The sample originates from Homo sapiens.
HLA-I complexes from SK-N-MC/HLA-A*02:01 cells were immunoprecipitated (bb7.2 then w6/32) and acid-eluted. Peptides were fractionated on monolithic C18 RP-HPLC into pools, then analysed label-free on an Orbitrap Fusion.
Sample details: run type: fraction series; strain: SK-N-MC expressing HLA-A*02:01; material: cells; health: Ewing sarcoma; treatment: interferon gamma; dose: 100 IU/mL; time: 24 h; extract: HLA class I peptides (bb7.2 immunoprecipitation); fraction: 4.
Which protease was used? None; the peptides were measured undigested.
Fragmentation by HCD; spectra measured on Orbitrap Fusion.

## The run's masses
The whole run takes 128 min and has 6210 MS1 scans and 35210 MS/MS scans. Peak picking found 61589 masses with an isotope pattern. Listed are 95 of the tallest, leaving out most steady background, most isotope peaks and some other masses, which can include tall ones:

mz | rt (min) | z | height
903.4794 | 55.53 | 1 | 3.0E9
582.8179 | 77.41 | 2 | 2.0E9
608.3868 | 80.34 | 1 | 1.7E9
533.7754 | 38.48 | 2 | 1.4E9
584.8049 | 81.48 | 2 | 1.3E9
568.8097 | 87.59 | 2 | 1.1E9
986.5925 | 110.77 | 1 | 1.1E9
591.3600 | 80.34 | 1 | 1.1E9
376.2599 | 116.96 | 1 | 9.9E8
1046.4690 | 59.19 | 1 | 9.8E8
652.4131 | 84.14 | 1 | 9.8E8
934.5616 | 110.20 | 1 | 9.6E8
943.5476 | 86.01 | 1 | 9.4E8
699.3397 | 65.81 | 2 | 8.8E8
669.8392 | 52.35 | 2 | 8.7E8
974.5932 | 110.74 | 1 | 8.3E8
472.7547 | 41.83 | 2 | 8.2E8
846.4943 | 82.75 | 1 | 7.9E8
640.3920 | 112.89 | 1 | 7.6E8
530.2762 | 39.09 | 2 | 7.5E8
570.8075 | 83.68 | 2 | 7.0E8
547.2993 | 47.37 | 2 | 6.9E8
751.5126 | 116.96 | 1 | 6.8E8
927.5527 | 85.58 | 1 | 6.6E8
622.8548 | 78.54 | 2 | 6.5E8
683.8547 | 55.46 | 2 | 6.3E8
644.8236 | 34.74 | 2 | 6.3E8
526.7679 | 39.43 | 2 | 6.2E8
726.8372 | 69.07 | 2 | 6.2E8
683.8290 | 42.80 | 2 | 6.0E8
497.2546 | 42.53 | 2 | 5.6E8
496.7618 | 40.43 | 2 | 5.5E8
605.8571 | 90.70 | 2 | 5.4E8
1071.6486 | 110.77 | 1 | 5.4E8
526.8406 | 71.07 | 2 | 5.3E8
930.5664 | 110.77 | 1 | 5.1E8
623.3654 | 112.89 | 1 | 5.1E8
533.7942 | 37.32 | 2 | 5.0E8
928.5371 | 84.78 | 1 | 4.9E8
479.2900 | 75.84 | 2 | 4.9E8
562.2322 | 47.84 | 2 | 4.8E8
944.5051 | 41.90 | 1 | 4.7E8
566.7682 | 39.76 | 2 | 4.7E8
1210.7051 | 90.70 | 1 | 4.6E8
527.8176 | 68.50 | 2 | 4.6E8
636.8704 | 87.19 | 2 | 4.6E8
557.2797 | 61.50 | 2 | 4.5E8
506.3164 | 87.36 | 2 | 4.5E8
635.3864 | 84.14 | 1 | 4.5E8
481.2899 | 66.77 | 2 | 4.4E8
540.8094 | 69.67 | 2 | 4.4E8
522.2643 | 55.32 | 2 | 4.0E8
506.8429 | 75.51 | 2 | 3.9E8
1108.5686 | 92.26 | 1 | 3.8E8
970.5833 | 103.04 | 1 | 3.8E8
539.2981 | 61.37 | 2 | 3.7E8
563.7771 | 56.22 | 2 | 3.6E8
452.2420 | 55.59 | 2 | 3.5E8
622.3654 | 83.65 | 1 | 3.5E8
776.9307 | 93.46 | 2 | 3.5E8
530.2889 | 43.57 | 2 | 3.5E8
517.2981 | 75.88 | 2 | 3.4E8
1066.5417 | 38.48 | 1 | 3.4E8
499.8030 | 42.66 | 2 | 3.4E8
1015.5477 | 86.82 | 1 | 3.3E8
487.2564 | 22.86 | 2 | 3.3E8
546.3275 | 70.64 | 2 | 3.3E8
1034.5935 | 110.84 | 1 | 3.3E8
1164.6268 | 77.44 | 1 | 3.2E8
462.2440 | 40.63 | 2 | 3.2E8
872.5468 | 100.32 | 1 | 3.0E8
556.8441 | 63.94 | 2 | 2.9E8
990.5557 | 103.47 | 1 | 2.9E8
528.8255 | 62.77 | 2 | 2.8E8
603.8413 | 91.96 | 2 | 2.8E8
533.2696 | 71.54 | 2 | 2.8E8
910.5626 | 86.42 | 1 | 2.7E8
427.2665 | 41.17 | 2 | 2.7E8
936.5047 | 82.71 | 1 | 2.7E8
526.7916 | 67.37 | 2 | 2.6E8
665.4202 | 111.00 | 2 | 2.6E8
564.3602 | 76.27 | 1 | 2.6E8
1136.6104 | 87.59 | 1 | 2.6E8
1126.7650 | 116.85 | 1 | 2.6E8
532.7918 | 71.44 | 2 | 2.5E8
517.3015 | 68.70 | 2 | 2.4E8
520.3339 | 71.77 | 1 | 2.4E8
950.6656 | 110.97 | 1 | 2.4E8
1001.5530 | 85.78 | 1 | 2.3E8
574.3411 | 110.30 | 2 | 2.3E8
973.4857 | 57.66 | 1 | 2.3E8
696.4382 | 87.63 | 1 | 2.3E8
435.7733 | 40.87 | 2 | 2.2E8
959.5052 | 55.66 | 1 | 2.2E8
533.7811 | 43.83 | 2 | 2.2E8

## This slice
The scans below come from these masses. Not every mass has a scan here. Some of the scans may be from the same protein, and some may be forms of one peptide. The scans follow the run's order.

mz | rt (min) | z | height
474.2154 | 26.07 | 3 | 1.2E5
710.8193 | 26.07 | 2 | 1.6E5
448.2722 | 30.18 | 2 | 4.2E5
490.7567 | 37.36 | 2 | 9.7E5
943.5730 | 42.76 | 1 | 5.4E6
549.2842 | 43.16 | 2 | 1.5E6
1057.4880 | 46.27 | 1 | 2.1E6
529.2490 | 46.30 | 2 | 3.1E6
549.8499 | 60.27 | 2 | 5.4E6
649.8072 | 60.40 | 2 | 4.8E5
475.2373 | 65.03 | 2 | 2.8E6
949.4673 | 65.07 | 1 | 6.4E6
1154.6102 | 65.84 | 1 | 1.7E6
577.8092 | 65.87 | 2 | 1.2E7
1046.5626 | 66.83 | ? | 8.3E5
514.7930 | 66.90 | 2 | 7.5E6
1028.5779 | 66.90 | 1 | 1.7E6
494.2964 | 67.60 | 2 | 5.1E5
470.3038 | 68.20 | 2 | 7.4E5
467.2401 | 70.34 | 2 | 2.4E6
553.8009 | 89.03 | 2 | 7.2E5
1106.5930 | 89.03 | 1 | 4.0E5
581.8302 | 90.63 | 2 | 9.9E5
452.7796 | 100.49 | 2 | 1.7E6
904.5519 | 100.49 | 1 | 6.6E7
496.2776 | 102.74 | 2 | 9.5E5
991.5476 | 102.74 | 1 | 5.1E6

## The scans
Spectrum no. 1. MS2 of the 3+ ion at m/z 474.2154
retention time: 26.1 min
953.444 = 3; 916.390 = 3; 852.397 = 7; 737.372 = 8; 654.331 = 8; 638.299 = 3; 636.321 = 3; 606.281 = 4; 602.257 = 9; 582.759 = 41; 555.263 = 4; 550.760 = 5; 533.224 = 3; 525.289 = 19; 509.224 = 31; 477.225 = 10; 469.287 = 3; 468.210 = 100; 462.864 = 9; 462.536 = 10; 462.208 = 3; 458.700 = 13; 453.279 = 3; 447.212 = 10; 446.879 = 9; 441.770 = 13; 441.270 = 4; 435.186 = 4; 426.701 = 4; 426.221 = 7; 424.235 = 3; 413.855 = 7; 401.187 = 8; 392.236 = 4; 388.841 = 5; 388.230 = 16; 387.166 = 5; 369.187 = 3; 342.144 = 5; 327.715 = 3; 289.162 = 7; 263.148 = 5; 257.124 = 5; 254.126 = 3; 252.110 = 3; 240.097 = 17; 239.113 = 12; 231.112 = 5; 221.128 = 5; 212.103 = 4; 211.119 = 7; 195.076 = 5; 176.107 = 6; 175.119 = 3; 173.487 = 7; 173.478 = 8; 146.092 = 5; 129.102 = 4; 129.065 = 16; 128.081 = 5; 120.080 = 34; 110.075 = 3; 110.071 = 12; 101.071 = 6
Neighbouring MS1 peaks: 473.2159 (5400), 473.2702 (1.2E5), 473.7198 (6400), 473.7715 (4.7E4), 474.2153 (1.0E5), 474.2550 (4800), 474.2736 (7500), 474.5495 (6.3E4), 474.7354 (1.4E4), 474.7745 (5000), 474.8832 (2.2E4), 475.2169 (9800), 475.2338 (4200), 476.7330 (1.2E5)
Assigned peaks:
388.230  y3
525.289  y4
263.148  y4++
654.331  y5
401.187  y6++
916.390  y7
458.700  y7++
509.224  y8++
582.759  y9++
388.841  y9+++
257.124  b2
636.321  y5-H2O
737.372  y6-CH4SO
369.187  y6-CH4SO++
852.397  y7-CH4SO
426.701  y7-CH4SO++
953.444  y8-CH4SO
477.225  y8-CH4SO++
550.760  y9-CH4SO++
239.113  b2-H2O
240.097  b2-NH3
387.166  b3-NH3
602.257  b5-H2O
101.071  a1
468.210  precursor-H2O+++
252.110  HN internal
110.071  immonium H
120.080  immonium F
Putative IDs:
1. QQFTDM[Oxidation]EHNRV [secure, 99%]

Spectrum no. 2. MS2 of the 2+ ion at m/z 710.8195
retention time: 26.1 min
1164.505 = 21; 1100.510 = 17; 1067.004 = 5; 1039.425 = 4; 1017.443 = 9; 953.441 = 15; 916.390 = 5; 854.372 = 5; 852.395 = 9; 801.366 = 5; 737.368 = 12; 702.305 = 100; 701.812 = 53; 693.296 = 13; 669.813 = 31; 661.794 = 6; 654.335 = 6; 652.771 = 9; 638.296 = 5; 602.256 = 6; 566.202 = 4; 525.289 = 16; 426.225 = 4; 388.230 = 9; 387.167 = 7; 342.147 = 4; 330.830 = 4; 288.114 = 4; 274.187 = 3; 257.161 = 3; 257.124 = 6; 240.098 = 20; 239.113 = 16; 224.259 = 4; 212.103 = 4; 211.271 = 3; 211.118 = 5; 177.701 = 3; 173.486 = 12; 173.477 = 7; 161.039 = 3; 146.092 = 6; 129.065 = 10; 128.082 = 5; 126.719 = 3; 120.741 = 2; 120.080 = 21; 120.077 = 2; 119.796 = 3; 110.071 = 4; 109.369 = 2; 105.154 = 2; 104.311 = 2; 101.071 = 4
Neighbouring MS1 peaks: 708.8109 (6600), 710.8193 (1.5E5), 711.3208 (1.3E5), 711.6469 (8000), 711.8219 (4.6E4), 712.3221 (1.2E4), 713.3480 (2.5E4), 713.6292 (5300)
The same neutral mass as scan 1, at another charge and at about the same time. The peaks in common include that scan's b2, y3, y4, y5 and y7.
Assigned peaks:
274.187  y2
388.230  y3
525.289  y4
654.335  y5
801.366  y6
916.390  y7
1017.443  y8
1164.505  y9
257.124  b2
257.161  y2-NH3
737.368  y6-CH4SO
852.395  y7-CH4SO
953.441  y8-CH4SO
1100.510  y9-CH4SO
239.113  b2-H2O
240.098  b2-NH3
387.167  b3-NH3
602.256  b5-H2O
101.071  a1
701.812  precursor-H2O++
702.305  precursor-NH3++
110.071  immonium H
120.080  immonium F
Putative IDs:
1. QQFTDM[Oxidation]EHNRV [secure, 99%]

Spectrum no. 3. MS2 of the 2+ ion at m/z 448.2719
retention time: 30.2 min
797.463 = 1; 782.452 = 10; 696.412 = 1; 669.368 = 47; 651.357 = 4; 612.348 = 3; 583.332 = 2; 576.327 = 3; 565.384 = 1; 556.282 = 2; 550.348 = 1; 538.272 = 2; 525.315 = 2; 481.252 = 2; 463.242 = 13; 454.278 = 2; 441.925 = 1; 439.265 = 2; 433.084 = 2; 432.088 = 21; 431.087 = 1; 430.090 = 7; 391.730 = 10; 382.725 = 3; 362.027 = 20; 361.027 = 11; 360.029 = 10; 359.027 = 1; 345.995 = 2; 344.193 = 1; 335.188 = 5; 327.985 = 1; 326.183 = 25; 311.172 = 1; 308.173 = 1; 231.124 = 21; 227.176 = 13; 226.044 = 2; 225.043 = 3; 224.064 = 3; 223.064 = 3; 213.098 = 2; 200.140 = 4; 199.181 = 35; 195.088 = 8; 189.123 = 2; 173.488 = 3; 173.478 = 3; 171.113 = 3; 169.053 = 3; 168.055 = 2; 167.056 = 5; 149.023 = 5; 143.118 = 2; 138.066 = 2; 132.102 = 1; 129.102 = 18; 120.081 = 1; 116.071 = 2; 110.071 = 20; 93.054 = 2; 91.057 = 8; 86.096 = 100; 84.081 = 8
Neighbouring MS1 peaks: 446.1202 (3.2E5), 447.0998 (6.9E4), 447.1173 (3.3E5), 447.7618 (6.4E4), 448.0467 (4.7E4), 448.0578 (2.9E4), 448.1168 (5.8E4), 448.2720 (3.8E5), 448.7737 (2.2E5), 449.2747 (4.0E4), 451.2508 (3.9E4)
Assigned peaks:
132.102  y1
189.123  y2
326.183  y3
454.278  y4
525.315  y5
612.348  y6
669.368  y7
335.188  y7++
782.452  y8
391.730  y8++
227.176  b2
382.725  b8++
171.113  y2-H2O
308.173  y3-H2O
651.357  y7-H2O
199.181  a2
439.265  precursor-H2O++
195.088  HG internal
200.140  AK internal
344.193  GSAK internal
84.081  immonium K-NH3
86.096  immonium L/I
110.071  immonium H
Putative IDs:
1. ILGSAKHGL [secure, 99%]

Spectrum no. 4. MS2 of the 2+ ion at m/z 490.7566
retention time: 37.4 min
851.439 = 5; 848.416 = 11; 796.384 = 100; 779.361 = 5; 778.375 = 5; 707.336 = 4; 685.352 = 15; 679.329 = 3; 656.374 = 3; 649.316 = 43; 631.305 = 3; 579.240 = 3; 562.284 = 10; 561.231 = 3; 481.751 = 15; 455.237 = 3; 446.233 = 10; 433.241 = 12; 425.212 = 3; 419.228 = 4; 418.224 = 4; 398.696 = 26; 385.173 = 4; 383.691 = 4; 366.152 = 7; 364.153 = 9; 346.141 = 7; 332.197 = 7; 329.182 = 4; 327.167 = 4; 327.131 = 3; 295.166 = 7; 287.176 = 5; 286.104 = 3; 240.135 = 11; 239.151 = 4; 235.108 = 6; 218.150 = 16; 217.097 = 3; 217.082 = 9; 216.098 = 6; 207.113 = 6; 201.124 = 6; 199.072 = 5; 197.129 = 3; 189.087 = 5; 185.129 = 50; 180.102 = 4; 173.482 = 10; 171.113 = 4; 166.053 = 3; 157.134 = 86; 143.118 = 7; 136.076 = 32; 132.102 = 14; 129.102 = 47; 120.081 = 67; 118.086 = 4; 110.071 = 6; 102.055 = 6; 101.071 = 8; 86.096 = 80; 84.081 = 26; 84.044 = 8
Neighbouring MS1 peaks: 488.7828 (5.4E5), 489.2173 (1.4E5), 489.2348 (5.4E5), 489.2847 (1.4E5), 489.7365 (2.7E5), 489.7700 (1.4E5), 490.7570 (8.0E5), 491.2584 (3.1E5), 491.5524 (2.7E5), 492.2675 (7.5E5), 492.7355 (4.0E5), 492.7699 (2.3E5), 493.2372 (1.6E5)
Assigned peaks:
218.150  y2
433.241  y4
562.284  y5
649.316  y6
796.384  y7
398.696  y7++
455.237  y8++
185.129  b2
332.197  b3
419.228  b4
446.233  b8++
201.124  y2-NH3
329.182  y3-NH3
631.305  y6-H2O
778.375  y7-H2O
779.361  y7-NH3
157.134  a2
481.751  precursor-H2O++
189.087  SE-CO internal
199.072  SE-H2O internal
207.113  FS-CO internal
216.098  SQ internal
217.082  SE internal
217.097  FS-H2O internal
235.108  FS internal
346.141  FSE-H2O internal
364.153  FSE internal
84.044  immonium E-H2O
84.081  immonium K-NH3
86.096  immonium L/I
101.071  immonium Q
102.055  immonium E
120.081  immonium F
Putative IDs:
1. ALFSESQKA [secure, 99%]

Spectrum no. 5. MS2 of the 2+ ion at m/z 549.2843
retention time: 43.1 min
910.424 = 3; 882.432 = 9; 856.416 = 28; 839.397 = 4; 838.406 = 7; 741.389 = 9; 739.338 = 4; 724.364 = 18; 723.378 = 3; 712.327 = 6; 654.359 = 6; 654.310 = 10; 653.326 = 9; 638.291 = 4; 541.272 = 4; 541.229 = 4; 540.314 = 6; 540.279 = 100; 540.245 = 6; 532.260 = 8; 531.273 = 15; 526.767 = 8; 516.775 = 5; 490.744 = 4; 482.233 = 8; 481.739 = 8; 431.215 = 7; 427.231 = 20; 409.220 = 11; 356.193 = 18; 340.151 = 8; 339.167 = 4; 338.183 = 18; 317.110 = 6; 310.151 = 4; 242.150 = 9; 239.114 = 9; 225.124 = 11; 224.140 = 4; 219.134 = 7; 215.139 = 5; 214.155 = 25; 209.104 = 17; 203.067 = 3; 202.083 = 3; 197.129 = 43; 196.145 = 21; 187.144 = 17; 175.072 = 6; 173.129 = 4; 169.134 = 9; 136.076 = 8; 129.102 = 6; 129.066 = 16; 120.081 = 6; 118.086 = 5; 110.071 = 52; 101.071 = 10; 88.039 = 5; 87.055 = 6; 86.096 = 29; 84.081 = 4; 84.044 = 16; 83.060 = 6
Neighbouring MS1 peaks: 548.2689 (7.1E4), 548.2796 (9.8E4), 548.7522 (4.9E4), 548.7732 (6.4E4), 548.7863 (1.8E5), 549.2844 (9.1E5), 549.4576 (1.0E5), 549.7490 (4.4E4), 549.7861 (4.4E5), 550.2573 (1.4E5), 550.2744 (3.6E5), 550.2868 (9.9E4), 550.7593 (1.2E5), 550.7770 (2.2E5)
Assigned peaks:
118.086  y1
219.134  y2
356.193  y3
427.231  y4
540.314  y5
654.359  y6
741.389  y7
856.416  y8
242.150  b2
490.744  b9++
338.183  y3-H2O
409.220  y4-H2O
723.378  y7-H2O
838.406  y8-H2O
839.397  y8-NH3
224.140  b2-H2O
225.124  b2-NH3
339.167  b3-H2O
340.151  b3-NH3
540.245  b5-H2O
541.229  b5-NH3
653.326  b6-H2O
654.310  b6-NH3
724.364  b7-H2O
431.215  b8-H2O++
481.739  b9-H2O++
482.233  b9-NH3++
101.071  a1
214.155  a2
540.279  precursor-H2O++
175.072  DS-CO internal
202.083  SN internal
203.067  DS internal
209.104  AH internal
239.114  HT internal
310.151  AHT internal
317.110  DSN internal
84.044  immonium Q-NH3
86.096  immonium L/I
87.055  immonium N
88.039  immonium D
110.071  immonium H
Putative IDs:
1. QIDSNIAHTV [secure, 99%]

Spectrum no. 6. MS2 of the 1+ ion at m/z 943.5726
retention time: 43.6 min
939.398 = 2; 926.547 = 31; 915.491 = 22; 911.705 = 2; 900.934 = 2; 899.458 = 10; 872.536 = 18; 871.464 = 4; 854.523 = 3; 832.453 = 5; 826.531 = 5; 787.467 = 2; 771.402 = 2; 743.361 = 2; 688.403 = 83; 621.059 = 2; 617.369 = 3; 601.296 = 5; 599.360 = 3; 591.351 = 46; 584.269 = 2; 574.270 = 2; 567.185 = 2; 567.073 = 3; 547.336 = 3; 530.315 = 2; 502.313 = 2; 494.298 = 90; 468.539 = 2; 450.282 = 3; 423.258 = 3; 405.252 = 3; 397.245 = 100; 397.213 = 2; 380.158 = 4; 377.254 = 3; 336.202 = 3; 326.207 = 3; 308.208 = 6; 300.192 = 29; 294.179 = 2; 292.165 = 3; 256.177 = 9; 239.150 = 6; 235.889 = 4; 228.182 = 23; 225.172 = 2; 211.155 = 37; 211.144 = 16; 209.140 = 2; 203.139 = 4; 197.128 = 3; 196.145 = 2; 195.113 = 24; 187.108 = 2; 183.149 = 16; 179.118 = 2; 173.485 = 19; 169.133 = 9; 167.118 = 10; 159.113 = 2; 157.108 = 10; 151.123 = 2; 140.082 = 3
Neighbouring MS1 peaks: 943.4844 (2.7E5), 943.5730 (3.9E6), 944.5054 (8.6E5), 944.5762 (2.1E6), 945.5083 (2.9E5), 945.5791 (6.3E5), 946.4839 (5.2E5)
Assigned peaks:
203.139  y2
300.192  y3
397.245  y4
494.298  y5
591.351  y6
688.403  y7
787.467  y8
256.177  b2
450.282  b4
547.336  b5
854.523  b8
228.182  a2
826.531  a8
926.547  precursor-NH3
167.118  PP-CO internal
169.133  VP-CO internal
183.149  PI-CO internal
195.113  PP internal
197.128  VP internal
211.144  PI internal
292.165  PPP internal
294.179  VPP internal
405.252  PPPI internal
599.360  PPPPPI internal
Putative IDs:
1. RVPPPPPIA [secure, 99%]

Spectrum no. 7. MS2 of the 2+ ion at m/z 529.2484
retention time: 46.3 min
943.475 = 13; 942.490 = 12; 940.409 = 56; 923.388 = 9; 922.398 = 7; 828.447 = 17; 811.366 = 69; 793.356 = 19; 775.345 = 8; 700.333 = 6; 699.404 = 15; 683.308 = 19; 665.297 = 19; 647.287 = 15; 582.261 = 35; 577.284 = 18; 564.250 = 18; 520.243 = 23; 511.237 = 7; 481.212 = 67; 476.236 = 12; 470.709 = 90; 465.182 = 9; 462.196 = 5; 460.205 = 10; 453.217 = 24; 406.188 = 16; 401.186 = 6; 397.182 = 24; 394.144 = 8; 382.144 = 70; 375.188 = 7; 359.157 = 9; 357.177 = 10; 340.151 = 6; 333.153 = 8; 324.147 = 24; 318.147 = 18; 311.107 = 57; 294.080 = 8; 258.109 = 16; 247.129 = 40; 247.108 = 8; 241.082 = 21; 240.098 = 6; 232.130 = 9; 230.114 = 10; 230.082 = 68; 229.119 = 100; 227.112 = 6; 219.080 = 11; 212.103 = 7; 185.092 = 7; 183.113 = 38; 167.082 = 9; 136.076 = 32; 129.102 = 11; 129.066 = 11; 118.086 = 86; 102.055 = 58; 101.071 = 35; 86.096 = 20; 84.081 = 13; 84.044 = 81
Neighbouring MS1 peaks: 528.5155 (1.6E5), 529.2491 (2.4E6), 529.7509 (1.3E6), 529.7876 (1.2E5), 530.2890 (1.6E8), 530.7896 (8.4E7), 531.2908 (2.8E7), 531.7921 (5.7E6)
Assigned peaks:
118.086  y1
247.129  y2
375.188  y3
476.236  y4
577.284  y5
311.107  b2
382.144  b3
481.212  b4
582.261  b5
683.308  b6
811.366  b7
940.409  b8
229.119  y2-H2O
357.177  y3-H2O
247.108  b2-CH4SO
318.147  b3-CH4SO
564.250  b5-H2O
665.297  b6-H2O
793.356  b7-H2O
922.398  b8-H2O
923.388  b8-NH3
453.217  a4
520.243  precursor-H2O++
212.103  TQ-H2O internal
219.080  M[Oxidation]A internal
230.114  TQ internal
240.098  QE-H2O internal
258.109  QE internal
359.157  TQE internal
460.205  TTQE internal
84.044  immonium E-H2O
101.071  immonium Q
102.055  immonium E
136.076  immonium Y
Putative IDs:
1. YM[Oxidation]AVTTQEV [secure, 99%]

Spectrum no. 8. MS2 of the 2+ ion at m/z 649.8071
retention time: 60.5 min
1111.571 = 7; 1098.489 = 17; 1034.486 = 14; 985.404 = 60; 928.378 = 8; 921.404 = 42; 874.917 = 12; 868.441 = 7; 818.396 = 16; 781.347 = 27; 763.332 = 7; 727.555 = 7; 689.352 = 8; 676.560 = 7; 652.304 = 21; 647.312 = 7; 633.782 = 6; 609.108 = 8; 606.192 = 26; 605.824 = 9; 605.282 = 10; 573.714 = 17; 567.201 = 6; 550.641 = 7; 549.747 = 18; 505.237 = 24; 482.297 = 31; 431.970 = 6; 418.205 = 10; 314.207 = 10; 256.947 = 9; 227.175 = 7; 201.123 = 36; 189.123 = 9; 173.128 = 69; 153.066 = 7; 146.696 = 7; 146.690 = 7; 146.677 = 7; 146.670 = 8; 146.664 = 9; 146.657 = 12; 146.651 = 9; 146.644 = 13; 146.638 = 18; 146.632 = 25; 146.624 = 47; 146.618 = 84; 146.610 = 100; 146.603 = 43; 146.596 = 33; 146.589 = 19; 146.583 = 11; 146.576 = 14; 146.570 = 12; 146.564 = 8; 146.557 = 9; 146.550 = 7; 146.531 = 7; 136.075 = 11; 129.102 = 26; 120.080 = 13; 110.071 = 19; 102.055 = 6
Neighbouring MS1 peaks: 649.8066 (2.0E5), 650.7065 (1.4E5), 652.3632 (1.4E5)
Assigned peaks:
418.205  y4
505.237  y5
652.304  y6
781.347  y7
928.378  y8
985.404  y9
1098.489  y10
549.747  y10++
201.123  b2
314.207  b3
647.312  b6
605.282  b11++
763.332  y7-H2O
921.404  y9-CH4SO
1034.486  y10-CH4SO
173.128  a2
102.055  immonium E
120.080  immonium F
Putative IDs:
1. SLLGM[Oxidation]EFSGRDA [secure, 99%]

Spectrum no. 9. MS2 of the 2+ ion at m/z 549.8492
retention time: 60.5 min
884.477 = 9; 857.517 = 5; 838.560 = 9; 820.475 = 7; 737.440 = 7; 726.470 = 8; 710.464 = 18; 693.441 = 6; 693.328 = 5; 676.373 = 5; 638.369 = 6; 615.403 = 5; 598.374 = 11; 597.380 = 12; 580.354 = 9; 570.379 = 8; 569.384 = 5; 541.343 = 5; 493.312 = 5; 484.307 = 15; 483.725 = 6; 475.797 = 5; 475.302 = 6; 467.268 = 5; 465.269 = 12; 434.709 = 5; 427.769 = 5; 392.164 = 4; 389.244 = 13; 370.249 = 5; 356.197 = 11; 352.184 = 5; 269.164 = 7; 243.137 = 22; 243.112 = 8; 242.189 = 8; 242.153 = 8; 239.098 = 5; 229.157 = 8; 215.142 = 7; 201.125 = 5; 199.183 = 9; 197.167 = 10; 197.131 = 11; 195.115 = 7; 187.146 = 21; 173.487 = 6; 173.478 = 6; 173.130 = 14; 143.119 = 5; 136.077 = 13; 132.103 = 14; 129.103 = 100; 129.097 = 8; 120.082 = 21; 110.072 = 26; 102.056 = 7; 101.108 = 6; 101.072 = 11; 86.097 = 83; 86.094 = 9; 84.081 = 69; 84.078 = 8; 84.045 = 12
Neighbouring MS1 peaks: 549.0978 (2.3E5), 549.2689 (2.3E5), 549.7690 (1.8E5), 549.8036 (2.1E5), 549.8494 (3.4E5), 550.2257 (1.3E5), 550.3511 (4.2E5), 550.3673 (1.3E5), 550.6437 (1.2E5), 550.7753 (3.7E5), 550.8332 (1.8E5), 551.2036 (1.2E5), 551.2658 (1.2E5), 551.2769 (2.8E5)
Assigned peaks:
132.103  y1
389.244  y3
857.517  y7
242.189  b2
370.249  b3
597.380  b5
710.464  b6
838.560  b7
484.307  b8++
243.137  y2-H2O
467.268  b4-NH3
580.354  b5-NH3
693.441  b6-NH3
475.302  b8-H2O++
475.797  b8-NH3++
101.108  a1
569.384  a5
541.343  precursor-NH3++
356.197  LQN internal
84.045  immonium E-H2O
84.081  immonium K-NH3
86.097  immonium L/I
101.072  immonium Q
102.056  immonium E
Putative IDs:
1. KLQNIIKEL [secure, 99%]

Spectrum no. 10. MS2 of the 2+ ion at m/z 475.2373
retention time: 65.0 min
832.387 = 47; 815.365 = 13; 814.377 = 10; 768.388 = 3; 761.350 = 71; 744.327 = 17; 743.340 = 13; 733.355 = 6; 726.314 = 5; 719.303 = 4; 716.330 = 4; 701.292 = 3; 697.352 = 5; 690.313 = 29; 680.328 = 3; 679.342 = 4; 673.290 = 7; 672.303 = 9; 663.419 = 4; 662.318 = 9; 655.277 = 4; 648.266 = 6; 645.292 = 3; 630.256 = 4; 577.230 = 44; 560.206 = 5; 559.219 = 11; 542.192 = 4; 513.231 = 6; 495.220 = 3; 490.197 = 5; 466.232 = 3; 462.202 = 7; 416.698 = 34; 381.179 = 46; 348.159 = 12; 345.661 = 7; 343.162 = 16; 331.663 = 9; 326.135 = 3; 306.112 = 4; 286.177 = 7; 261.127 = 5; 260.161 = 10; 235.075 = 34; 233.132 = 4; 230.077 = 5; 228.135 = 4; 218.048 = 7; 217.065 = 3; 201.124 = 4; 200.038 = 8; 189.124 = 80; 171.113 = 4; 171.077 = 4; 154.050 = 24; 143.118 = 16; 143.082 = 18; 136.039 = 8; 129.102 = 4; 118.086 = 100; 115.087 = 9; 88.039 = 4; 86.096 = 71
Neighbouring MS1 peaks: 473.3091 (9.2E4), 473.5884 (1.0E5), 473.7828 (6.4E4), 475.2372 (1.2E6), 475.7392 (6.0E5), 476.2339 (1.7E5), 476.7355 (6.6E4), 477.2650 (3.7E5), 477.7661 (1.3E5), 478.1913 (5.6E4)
Assigned peaks:
118.086  y1
189.124  y2
260.161  y3
235.075  b2
348.159  b3
462.202  b4
577.230  b5
690.313  b6
761.350  b7
832.387  b8
171.113  y2-H2O
171.077  b2-CH4SO
217.065  b2-H2O
513.231  b5-CH4SO
559.219  b5-H2O
560.206  b5-NH3
672.303  b6-H2O
673.290  b6-NH3
697.352  b7-CH4SO
743.340  b7-H2O
744.327  b7-NH3
768.388  b8-CH4SO
814.377  b8-H2O
815.365  b8-NH3
662.318  a6
733.355  a7
466.232  precursor-H2O++
115.087  AA-CO internal
143.082  AA internal
228.135  LN internal
230.077  ND internal
233.132  M[Oxidation]L-CO internal
261.127  M[Oxidation]L internal
343.162  LND internal
490.197  M[Oxidation]LND internal
86.096  immonium L/I
88.039  immonium D
Putative IDs:
1. SM[Oxidation]LNDIAAV [secure, 99%]

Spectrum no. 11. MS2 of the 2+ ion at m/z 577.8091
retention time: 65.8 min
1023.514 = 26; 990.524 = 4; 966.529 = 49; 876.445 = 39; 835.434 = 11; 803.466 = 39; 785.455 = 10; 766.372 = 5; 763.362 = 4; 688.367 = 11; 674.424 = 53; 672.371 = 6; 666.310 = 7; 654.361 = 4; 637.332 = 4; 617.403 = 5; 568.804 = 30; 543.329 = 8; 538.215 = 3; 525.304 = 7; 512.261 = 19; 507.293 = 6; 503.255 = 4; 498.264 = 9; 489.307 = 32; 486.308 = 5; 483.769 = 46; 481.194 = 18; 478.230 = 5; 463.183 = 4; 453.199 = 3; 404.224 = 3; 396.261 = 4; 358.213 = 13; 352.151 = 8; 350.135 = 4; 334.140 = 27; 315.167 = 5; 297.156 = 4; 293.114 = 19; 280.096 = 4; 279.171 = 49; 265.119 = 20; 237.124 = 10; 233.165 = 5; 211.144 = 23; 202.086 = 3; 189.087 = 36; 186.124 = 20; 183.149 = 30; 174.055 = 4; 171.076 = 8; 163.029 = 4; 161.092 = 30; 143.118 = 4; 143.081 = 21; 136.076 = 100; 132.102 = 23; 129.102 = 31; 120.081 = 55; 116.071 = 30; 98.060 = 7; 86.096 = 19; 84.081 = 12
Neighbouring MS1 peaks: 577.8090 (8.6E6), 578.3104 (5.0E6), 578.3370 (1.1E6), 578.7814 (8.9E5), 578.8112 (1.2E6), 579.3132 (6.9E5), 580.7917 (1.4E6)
Assigned peaks:
132.102  y1
279.171  y2
489.307  y4
617.403  y5
674.424  y6
803.466  y7
966.529  y8
483.769  y8++
189.087  b2
352.151  b3
481.194  b4
538.215  b5
666.310  b6
763.362  b7
876.445  b8
1023.514  b9
512.261  b9++
785.455  y7-H2O
171.076  b2-H2O
334.140  b3-H2O
463.183  b4-H2O
503.255  b9-H2O++
161.092  a2
453.199  a4
568.804  precursor-H2O++
183.149  PI-CO internal
186.124  GK internal
211.144  PI internal
237.124  TY-CO internal
265.119  TY internal
293.114  YE internal
297.156  EGK-H2O internal
315.167  EGK internal
350.135  YEG internal
358.213  PIF internal
396.261  GKPI internal
478.230  YEGK internal
486.308  KPIF internal
84.081  immonium K-NH3
86.096  immonium L/I
120.081  immonium F
136.076  immonium Y
Putative IDs:
1. STYEGKPIFL [secure, 99%]

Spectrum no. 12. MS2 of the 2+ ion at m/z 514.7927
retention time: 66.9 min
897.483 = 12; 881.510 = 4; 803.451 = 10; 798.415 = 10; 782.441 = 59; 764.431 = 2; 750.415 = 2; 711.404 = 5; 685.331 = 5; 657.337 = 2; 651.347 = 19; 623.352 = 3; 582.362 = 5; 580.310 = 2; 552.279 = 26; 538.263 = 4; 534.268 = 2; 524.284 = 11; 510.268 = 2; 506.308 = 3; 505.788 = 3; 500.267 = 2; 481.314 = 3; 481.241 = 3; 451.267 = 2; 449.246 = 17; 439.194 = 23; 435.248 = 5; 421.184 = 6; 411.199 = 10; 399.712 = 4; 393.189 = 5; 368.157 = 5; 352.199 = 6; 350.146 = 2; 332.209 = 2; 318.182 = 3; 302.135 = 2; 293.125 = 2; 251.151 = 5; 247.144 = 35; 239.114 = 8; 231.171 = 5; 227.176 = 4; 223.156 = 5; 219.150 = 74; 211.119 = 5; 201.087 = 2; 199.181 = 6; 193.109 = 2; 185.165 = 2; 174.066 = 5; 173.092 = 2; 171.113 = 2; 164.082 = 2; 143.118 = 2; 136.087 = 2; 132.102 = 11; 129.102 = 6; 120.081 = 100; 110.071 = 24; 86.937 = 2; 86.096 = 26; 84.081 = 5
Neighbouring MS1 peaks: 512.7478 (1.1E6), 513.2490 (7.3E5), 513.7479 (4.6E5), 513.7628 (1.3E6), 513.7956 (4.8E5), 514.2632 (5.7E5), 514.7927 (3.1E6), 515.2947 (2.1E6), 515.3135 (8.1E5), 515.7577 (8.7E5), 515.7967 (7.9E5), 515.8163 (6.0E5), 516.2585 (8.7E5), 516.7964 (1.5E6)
Assigned peaks:
132.102  y1
231.171  y2
481.314  y4
582.362  y5
711.404  y6
782.441  y7
881.510  y8
247.144  b2
318.182  b3
685.331  b6
798.415  b7
399.712  b7++
897.483  b8
449.246  b8++
764.431  y7-H2O
219.150  a2
657.337  a6
505.788  precursor-H2O++
143.118  VA-CO internal
171.113  VA internal
173.092  AE-CO internal
201.087  AE internal
211.119  TH-CO internal
223.156  HI-CO internal
239.114  TH internal
251.151  HI internal
302.135  AET internal
350.146  ETH-H2O internal
352.199  THI internal
368.157  ETH internal
439.194  AETH internal
451.267  THIV internal
481.241  ETHI internal
86.096  immonium L/I
110.071  immonium H
120.081  immonium F
Putative IDs:
1. FVAETHIVL [secure, 99%]

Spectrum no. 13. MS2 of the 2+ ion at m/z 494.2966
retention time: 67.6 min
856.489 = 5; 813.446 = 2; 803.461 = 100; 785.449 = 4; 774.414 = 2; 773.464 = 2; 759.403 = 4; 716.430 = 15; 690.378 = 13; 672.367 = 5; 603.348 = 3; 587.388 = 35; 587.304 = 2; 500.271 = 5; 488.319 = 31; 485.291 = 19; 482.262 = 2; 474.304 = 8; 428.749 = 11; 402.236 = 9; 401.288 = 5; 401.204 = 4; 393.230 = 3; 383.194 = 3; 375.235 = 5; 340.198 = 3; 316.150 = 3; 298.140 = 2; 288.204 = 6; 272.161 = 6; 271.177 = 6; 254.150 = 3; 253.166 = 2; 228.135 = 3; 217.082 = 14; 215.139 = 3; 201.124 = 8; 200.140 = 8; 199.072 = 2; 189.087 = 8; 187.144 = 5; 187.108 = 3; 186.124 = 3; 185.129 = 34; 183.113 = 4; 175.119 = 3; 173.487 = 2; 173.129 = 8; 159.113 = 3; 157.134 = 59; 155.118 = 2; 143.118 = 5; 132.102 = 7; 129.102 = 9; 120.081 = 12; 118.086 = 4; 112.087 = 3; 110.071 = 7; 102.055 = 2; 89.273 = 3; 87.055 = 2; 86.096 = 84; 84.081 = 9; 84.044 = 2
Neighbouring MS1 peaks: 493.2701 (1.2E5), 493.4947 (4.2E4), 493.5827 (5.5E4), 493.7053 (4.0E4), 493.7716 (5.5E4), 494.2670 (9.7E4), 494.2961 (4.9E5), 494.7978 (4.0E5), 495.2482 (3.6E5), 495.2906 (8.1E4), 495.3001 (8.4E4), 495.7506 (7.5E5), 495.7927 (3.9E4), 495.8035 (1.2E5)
Assigned peaks:
132.102  y1
288.204  y2
401.288  y3
488.319  y4
587.388  y5
716.430  y6
803.461  y7
402.236  y7++
185.129  b2
272.161  b3
401.204  b4
500.271  b5
587.304  b6
856.489  b8
428.749  b8++
271.177  y2-NH3
785.449  y7-H2O
393.230  y7-H2O++
254.150  b3-H2O
383.194  b4-H2O
482.262  b5-H2O
157.134  a2
485.291  precursor-H2O++
159.113  VS-CO internal
173.129  LS-CO internal
183.113  LS-H2O internal
187.108  VS internal
189.087  SE-CO internal
199.072  SE-H2O internal
201.124  LS internal
217.082  SE internal
298.140  SEV-H2O internal
316.150  SEV internal
84.044  immonium E-H2O
86.096  immonium L/I
102.055  immonium E
112.087  immonium R-NH3
Putative IDs:
1. ALSEVSLRL [secure, 99%]

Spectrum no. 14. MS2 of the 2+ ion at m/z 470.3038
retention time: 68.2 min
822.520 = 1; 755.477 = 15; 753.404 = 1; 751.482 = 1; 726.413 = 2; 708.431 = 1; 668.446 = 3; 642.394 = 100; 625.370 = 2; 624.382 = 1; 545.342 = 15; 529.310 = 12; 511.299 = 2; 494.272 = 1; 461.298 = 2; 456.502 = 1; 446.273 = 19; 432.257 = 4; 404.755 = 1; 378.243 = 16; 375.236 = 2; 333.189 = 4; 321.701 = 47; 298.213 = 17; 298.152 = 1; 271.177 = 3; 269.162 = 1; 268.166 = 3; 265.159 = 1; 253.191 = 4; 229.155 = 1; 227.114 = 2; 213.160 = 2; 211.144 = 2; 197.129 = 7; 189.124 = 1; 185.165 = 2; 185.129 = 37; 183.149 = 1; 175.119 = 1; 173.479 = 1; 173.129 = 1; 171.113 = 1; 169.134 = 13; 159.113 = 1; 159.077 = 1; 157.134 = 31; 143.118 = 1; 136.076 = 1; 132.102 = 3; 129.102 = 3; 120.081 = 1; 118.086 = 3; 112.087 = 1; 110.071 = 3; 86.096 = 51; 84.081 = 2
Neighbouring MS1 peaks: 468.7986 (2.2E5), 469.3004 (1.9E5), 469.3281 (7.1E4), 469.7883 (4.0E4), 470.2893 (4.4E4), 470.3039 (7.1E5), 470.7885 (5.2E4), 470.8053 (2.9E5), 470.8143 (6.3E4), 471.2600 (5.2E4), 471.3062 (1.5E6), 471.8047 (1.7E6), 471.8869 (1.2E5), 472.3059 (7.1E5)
Assigned peaks:
132.102  y1
375.236  y3
446.273  y4
545.342  y5
642.394  y6
321.701  y6++
755.477  y7
378.243  y7++
185.129  b2
298.213  b3
404.755  b8++
271.177  y2-NH3
624.382  y6-H2O
625.370  y6-NH3
157.134  a2
461.298  precursor-H2O++
143.118  VA-CO internal
159.077  AS internal
169.134  PV-CO internal
171.113  VA internal
183.149  LP-CO internal
197.129  PV internal
211.144  LP internal
268.166  PVA internal
511.299  PVASR internal
86.096  immonium L/I
112.087  immonium R-NH3
Putative IDs:
1. ALLPVASRL [secure, 99%]

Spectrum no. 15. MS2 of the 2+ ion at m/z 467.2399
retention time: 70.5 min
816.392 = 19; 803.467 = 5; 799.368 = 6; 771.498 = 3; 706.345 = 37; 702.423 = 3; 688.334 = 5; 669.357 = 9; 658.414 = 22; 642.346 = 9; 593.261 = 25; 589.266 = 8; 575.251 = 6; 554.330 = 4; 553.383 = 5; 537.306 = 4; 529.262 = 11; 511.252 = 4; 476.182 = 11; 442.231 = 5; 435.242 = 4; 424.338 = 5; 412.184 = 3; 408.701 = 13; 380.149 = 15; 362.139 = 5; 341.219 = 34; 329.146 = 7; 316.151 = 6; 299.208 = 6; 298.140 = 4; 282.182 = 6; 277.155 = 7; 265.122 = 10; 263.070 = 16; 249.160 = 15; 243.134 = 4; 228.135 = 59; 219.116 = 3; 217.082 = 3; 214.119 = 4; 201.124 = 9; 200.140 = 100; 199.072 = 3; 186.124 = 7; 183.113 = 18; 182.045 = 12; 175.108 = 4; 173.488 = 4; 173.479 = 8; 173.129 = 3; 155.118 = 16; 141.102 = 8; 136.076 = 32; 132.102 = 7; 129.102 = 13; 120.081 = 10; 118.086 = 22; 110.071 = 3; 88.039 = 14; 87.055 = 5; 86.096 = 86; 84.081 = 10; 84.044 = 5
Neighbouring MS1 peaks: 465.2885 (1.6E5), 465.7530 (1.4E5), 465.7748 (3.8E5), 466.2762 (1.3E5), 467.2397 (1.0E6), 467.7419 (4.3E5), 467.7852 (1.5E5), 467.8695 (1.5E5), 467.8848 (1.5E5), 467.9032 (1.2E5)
Assigned peaks:
118.086  y1
265.122  y2
380.149  y3
593.261  y6
706.345  y7
228.135  b2
341.219  b3
554.330  b6
669.357  b7
816.392  b8
201.124  y2-CH4SO
316.151  y3-CH4SO
362.139  y3-H2O
529.262  y6-CH4SO
575.251  y6-H2O
642.346  y7-CH4SO
688.334  y7-H2O
537.306  b6-NH3
799.368  b8-NH3
87.055  a1
200.140  a2
435.242  precursor-CH4SO++
214.119  GGV internal
263.070  DM[Oxidation] internal
329.146  GGVD internal
86.096  immonium L/I
88.039  immonium D
Putative IDs:
1. NLIGGVDM[Oxidation]V [secure, 99%]

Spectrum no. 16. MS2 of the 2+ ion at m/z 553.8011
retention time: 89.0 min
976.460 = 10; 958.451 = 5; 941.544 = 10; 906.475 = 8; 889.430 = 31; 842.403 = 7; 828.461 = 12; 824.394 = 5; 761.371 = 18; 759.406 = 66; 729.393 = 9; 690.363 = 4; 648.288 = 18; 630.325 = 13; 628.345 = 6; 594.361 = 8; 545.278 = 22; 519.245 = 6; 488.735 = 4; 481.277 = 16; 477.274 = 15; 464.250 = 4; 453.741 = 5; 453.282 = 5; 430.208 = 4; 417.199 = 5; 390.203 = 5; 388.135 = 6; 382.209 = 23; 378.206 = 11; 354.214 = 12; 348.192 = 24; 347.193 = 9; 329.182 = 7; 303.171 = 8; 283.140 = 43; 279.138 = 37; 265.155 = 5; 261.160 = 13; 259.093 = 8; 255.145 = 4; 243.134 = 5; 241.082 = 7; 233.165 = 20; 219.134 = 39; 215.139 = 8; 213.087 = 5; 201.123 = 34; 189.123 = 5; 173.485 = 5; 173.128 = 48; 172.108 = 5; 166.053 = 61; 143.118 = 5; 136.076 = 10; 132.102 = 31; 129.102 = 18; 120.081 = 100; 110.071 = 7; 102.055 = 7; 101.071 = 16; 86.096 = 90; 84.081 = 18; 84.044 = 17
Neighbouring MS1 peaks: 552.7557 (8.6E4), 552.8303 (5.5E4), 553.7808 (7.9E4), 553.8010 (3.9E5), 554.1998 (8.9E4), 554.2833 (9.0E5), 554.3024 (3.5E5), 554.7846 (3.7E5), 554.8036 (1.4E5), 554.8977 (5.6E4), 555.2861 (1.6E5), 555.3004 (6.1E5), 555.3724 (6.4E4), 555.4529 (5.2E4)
Assigned peaks:
166.053  y1
279.138  y2
378.206  y3
477.274  y4
759.406  y7
906.475  y8
201.123  b2
348.192  b3
630.325  b6
729.393  b7
828.461  b8
941.544  b9
102.055  y1-CH4SO
215.139  y2-CH4SO
173.128  a2
283.140  PGQ internal
382.209  PGQV internal
430.208  FPGQ internal
481.277  PGQVV internal
594.361  PGQVVI internal
84.044  immonium Q-NH3
86.096  immonium L/I
101.071  immonium Q
120.081  immonium F
Putative IDs:
1. SLFPGQVVIM[Oxidation] [secure, 99%]
Further peaks fit a co-eluting peptide: FLEEEIQSL [z=2] - y1 132.102, y2 219.134, b2 261.160, y3 347.193, b3 390.203, b4 519.245, b5 648.288, b6 761.371, b7 889.430, b8 976.460

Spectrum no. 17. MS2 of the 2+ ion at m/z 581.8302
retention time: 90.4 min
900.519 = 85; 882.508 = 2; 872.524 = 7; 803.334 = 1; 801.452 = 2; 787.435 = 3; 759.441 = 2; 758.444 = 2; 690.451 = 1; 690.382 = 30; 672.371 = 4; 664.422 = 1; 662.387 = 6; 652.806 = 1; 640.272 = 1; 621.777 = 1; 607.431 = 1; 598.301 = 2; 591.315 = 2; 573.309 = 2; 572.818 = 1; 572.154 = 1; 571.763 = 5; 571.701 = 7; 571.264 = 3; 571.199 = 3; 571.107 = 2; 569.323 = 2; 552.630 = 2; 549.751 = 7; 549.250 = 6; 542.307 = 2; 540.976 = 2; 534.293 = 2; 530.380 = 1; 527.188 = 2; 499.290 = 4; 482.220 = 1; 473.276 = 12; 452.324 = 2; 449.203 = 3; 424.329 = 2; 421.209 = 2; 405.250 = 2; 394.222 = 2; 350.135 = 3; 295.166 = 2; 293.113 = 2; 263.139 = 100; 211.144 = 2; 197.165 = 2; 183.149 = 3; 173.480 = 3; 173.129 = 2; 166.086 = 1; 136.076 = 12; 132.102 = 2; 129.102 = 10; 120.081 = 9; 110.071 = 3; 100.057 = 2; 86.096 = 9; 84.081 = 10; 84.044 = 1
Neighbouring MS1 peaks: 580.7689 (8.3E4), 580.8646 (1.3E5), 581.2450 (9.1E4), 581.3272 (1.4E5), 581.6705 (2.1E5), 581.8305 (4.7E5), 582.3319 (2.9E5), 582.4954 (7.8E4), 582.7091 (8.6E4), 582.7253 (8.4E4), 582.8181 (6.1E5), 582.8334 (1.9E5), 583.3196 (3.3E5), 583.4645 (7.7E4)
Assigned peaks:
166.086  y1
263.139  y2
473.276  y4
405.250  b3
534.293  b4
591.315  b5
690.382  b6
787.435  b7
394.222  b7++
900.519  b8
499.290  b9++
672.371  b6-H2O
882.508  b8-H2O
662.387  a6
759.441  a7
872.524  a8
183.149  PL-CO internal
211.144  PL internal
293.113  YE internal
350.135  YEG internal
449.203  YEGV internal
84.044  immonium E-H2O
84.081  immonium K-NH3
86.096  immonium L/I
120.081  immonium F
136.076  immonium Y
Putative IDs:
1. KLYEGVPLPF [secure, 99%]

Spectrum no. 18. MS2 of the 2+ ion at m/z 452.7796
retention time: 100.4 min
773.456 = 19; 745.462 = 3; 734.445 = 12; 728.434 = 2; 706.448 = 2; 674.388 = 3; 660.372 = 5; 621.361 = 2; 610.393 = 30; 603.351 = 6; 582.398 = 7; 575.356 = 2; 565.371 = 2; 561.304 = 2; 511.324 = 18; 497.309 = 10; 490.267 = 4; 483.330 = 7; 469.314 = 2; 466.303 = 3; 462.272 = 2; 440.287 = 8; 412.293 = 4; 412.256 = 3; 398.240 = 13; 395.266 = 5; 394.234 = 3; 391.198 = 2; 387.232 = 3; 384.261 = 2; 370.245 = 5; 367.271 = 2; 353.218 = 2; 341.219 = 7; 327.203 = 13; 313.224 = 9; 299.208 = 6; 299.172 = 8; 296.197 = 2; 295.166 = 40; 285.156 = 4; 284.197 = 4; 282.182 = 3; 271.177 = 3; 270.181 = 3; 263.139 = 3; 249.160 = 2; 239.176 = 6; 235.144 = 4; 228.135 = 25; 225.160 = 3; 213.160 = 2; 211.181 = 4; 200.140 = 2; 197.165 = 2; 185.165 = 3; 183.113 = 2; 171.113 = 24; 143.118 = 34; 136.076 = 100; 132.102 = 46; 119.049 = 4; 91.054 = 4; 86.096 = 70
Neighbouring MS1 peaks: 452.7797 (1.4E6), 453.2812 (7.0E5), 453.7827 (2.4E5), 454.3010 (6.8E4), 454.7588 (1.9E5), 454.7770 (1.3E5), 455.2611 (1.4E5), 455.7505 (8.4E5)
Assigned peaks:
132.102  y1
295.166  y2
394.234  y3
621.361  y6
734.445  y7
171.113  b2
284.197  b3
341.219  b4
398.240  b5
511.324  b6
610.393  b7
773.456  b8
143.118  a2
313.224  a4
370.245  a5
483.330  a6
582.398  a7
745.462  a8
185.165  VI-CO internal
213.160  VI internal
228.135  IGG internal
235.144  VY-CO internal
263.139  VY internal
270.181  VIG internal
327.203  VIGG internal
86.096  immonium L/I
136.076  immonium Y
Putative IDs:
1. AVIGGLVYL [secure, 99%]

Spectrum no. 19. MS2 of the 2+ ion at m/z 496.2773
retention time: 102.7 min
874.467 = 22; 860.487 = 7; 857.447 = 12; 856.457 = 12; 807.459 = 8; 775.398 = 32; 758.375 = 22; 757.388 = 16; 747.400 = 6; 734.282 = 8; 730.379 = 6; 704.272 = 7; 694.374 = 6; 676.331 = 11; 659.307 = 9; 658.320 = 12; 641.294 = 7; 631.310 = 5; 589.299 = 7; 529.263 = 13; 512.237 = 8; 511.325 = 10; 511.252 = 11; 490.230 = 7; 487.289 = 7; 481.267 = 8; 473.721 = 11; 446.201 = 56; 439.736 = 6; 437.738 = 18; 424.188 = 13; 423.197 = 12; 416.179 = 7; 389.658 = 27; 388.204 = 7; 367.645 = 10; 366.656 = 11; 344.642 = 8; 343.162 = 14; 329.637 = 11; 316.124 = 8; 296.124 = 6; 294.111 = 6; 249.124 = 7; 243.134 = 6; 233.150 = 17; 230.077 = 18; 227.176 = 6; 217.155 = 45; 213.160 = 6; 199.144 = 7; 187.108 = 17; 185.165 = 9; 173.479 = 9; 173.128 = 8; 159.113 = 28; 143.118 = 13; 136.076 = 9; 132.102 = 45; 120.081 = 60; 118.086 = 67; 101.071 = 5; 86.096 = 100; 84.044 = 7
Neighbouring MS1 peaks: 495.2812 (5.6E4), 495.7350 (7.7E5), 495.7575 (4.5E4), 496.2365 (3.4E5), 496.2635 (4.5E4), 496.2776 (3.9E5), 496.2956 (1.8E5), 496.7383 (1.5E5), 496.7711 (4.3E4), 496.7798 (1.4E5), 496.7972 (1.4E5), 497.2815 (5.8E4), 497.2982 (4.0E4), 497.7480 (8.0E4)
Assigned peaks:
118.086  y1
217.155  y2
187.108  b2
416.179  b4
529.263  b5
676.331  b6
775.398  b7
874.467  b8
199.144  y2-H2O
511.252  b5-H2O
512.237  b5-NH3
658.320  b6-H2O
659.307  b6-NH3
757.388  b7-H2O
758.375  b7-NH3
856.457  b8-H2O
857.447  b8-NH3
159.113  a2
747.400  a7
230.077  DN internal
343.162  DNL internal
490.230  DNLF internal
86.096  immonium L/I
120.081  immonium F
Putative IDs:
1. SVDNLFVVV [secure, 99%]

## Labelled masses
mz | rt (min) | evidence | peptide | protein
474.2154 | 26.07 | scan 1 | QQFTDM[Oxidation]EHNRV | FASN
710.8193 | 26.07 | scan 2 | QQFTDM[Oxidation]EHNRV | FASN
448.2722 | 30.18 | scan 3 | ILGSAKHGL | FASN
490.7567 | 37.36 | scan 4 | ALFSESQKA | CHAMP1
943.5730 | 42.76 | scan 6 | RVPPPPPIA | HNRNPC (or a close relative)
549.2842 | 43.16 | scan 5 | QIDSNIAHTV | TRAPPC10
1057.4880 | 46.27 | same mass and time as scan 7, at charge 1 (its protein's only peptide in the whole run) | YM[Oxidation]AVTTQEV | NHEJ1 (rests on one peptide)
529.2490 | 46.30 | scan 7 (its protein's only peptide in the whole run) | YM[Oxidation]AVTTQEV | NHEJ1 (rests on one peptide)
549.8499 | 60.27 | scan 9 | KLQNIIKEL | TRIP11
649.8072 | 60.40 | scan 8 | SLLGM[Oxidation]EFSGRDA | FASN
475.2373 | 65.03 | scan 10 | SM[Oxidation]LNDIAAV | FASN
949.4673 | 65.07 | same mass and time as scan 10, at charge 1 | SM[Oxidation]LNDIAAV | FASN
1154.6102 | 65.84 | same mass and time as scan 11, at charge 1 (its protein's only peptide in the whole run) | STYEGKPIFL | ANKEF1 (rests on one peptide)
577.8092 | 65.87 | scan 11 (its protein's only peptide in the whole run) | STYEGKPIFL | ANKEF1 (rests on one peptide)
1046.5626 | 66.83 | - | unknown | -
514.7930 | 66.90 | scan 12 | FVAETHIVL | MAGT1
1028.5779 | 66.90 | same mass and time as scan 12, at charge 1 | FVAETHIVL | MAGT1
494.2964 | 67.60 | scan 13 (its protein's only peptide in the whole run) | ALSEVSLRL | NAA60 (rests on one peptide)
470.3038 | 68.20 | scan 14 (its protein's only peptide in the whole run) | ALLPVASRL | CUTA (rests on one peptide)
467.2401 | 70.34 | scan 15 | NLIGGVDM[Oxidation]V | FASN
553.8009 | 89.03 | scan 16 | SLFPGQVVIM[Oxidation] | POLA2
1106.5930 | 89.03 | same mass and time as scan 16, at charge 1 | SLFPGQVVIM[Oxidation] | POLA2
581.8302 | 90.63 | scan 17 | KLYEGVPLPF | POLA2
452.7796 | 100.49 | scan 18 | AVIGGLVYL | MAGT1
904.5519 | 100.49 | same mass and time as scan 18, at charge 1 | AVIGGLVYL | MAGT1
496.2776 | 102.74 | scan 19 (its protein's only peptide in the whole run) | SVDNLFVVV | THUMPD3 (rests on one peptide)
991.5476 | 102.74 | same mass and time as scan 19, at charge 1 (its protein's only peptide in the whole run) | SVDNLFVVV | THUMPD3 (rests on one peptide)

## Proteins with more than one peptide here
- Scans 1, 2, 3, 8, 10 and 15: 5 peptides of Fatty acid synthase (FASN, P49327). These scans cover residues 25-33, 452-460, 1038-1046, 1597-1608 and 2373-2383 of its 2511 residues.
- Scans 12 and 18: 2 peptides of Dolichyl-diphosphooligosaccharide--protein glycosyltransferase subunit MAGT1 (MAGT1, Q9H0U3). These scans cover residues 197-205 and 265-273 of its 335 residues.
- Scans 16 and 17: 2 peptides of DNA polymerase alpha subunit B (POLA2, Q14181). These scans cover residues 295-304 and 318-327 of its 598 residues.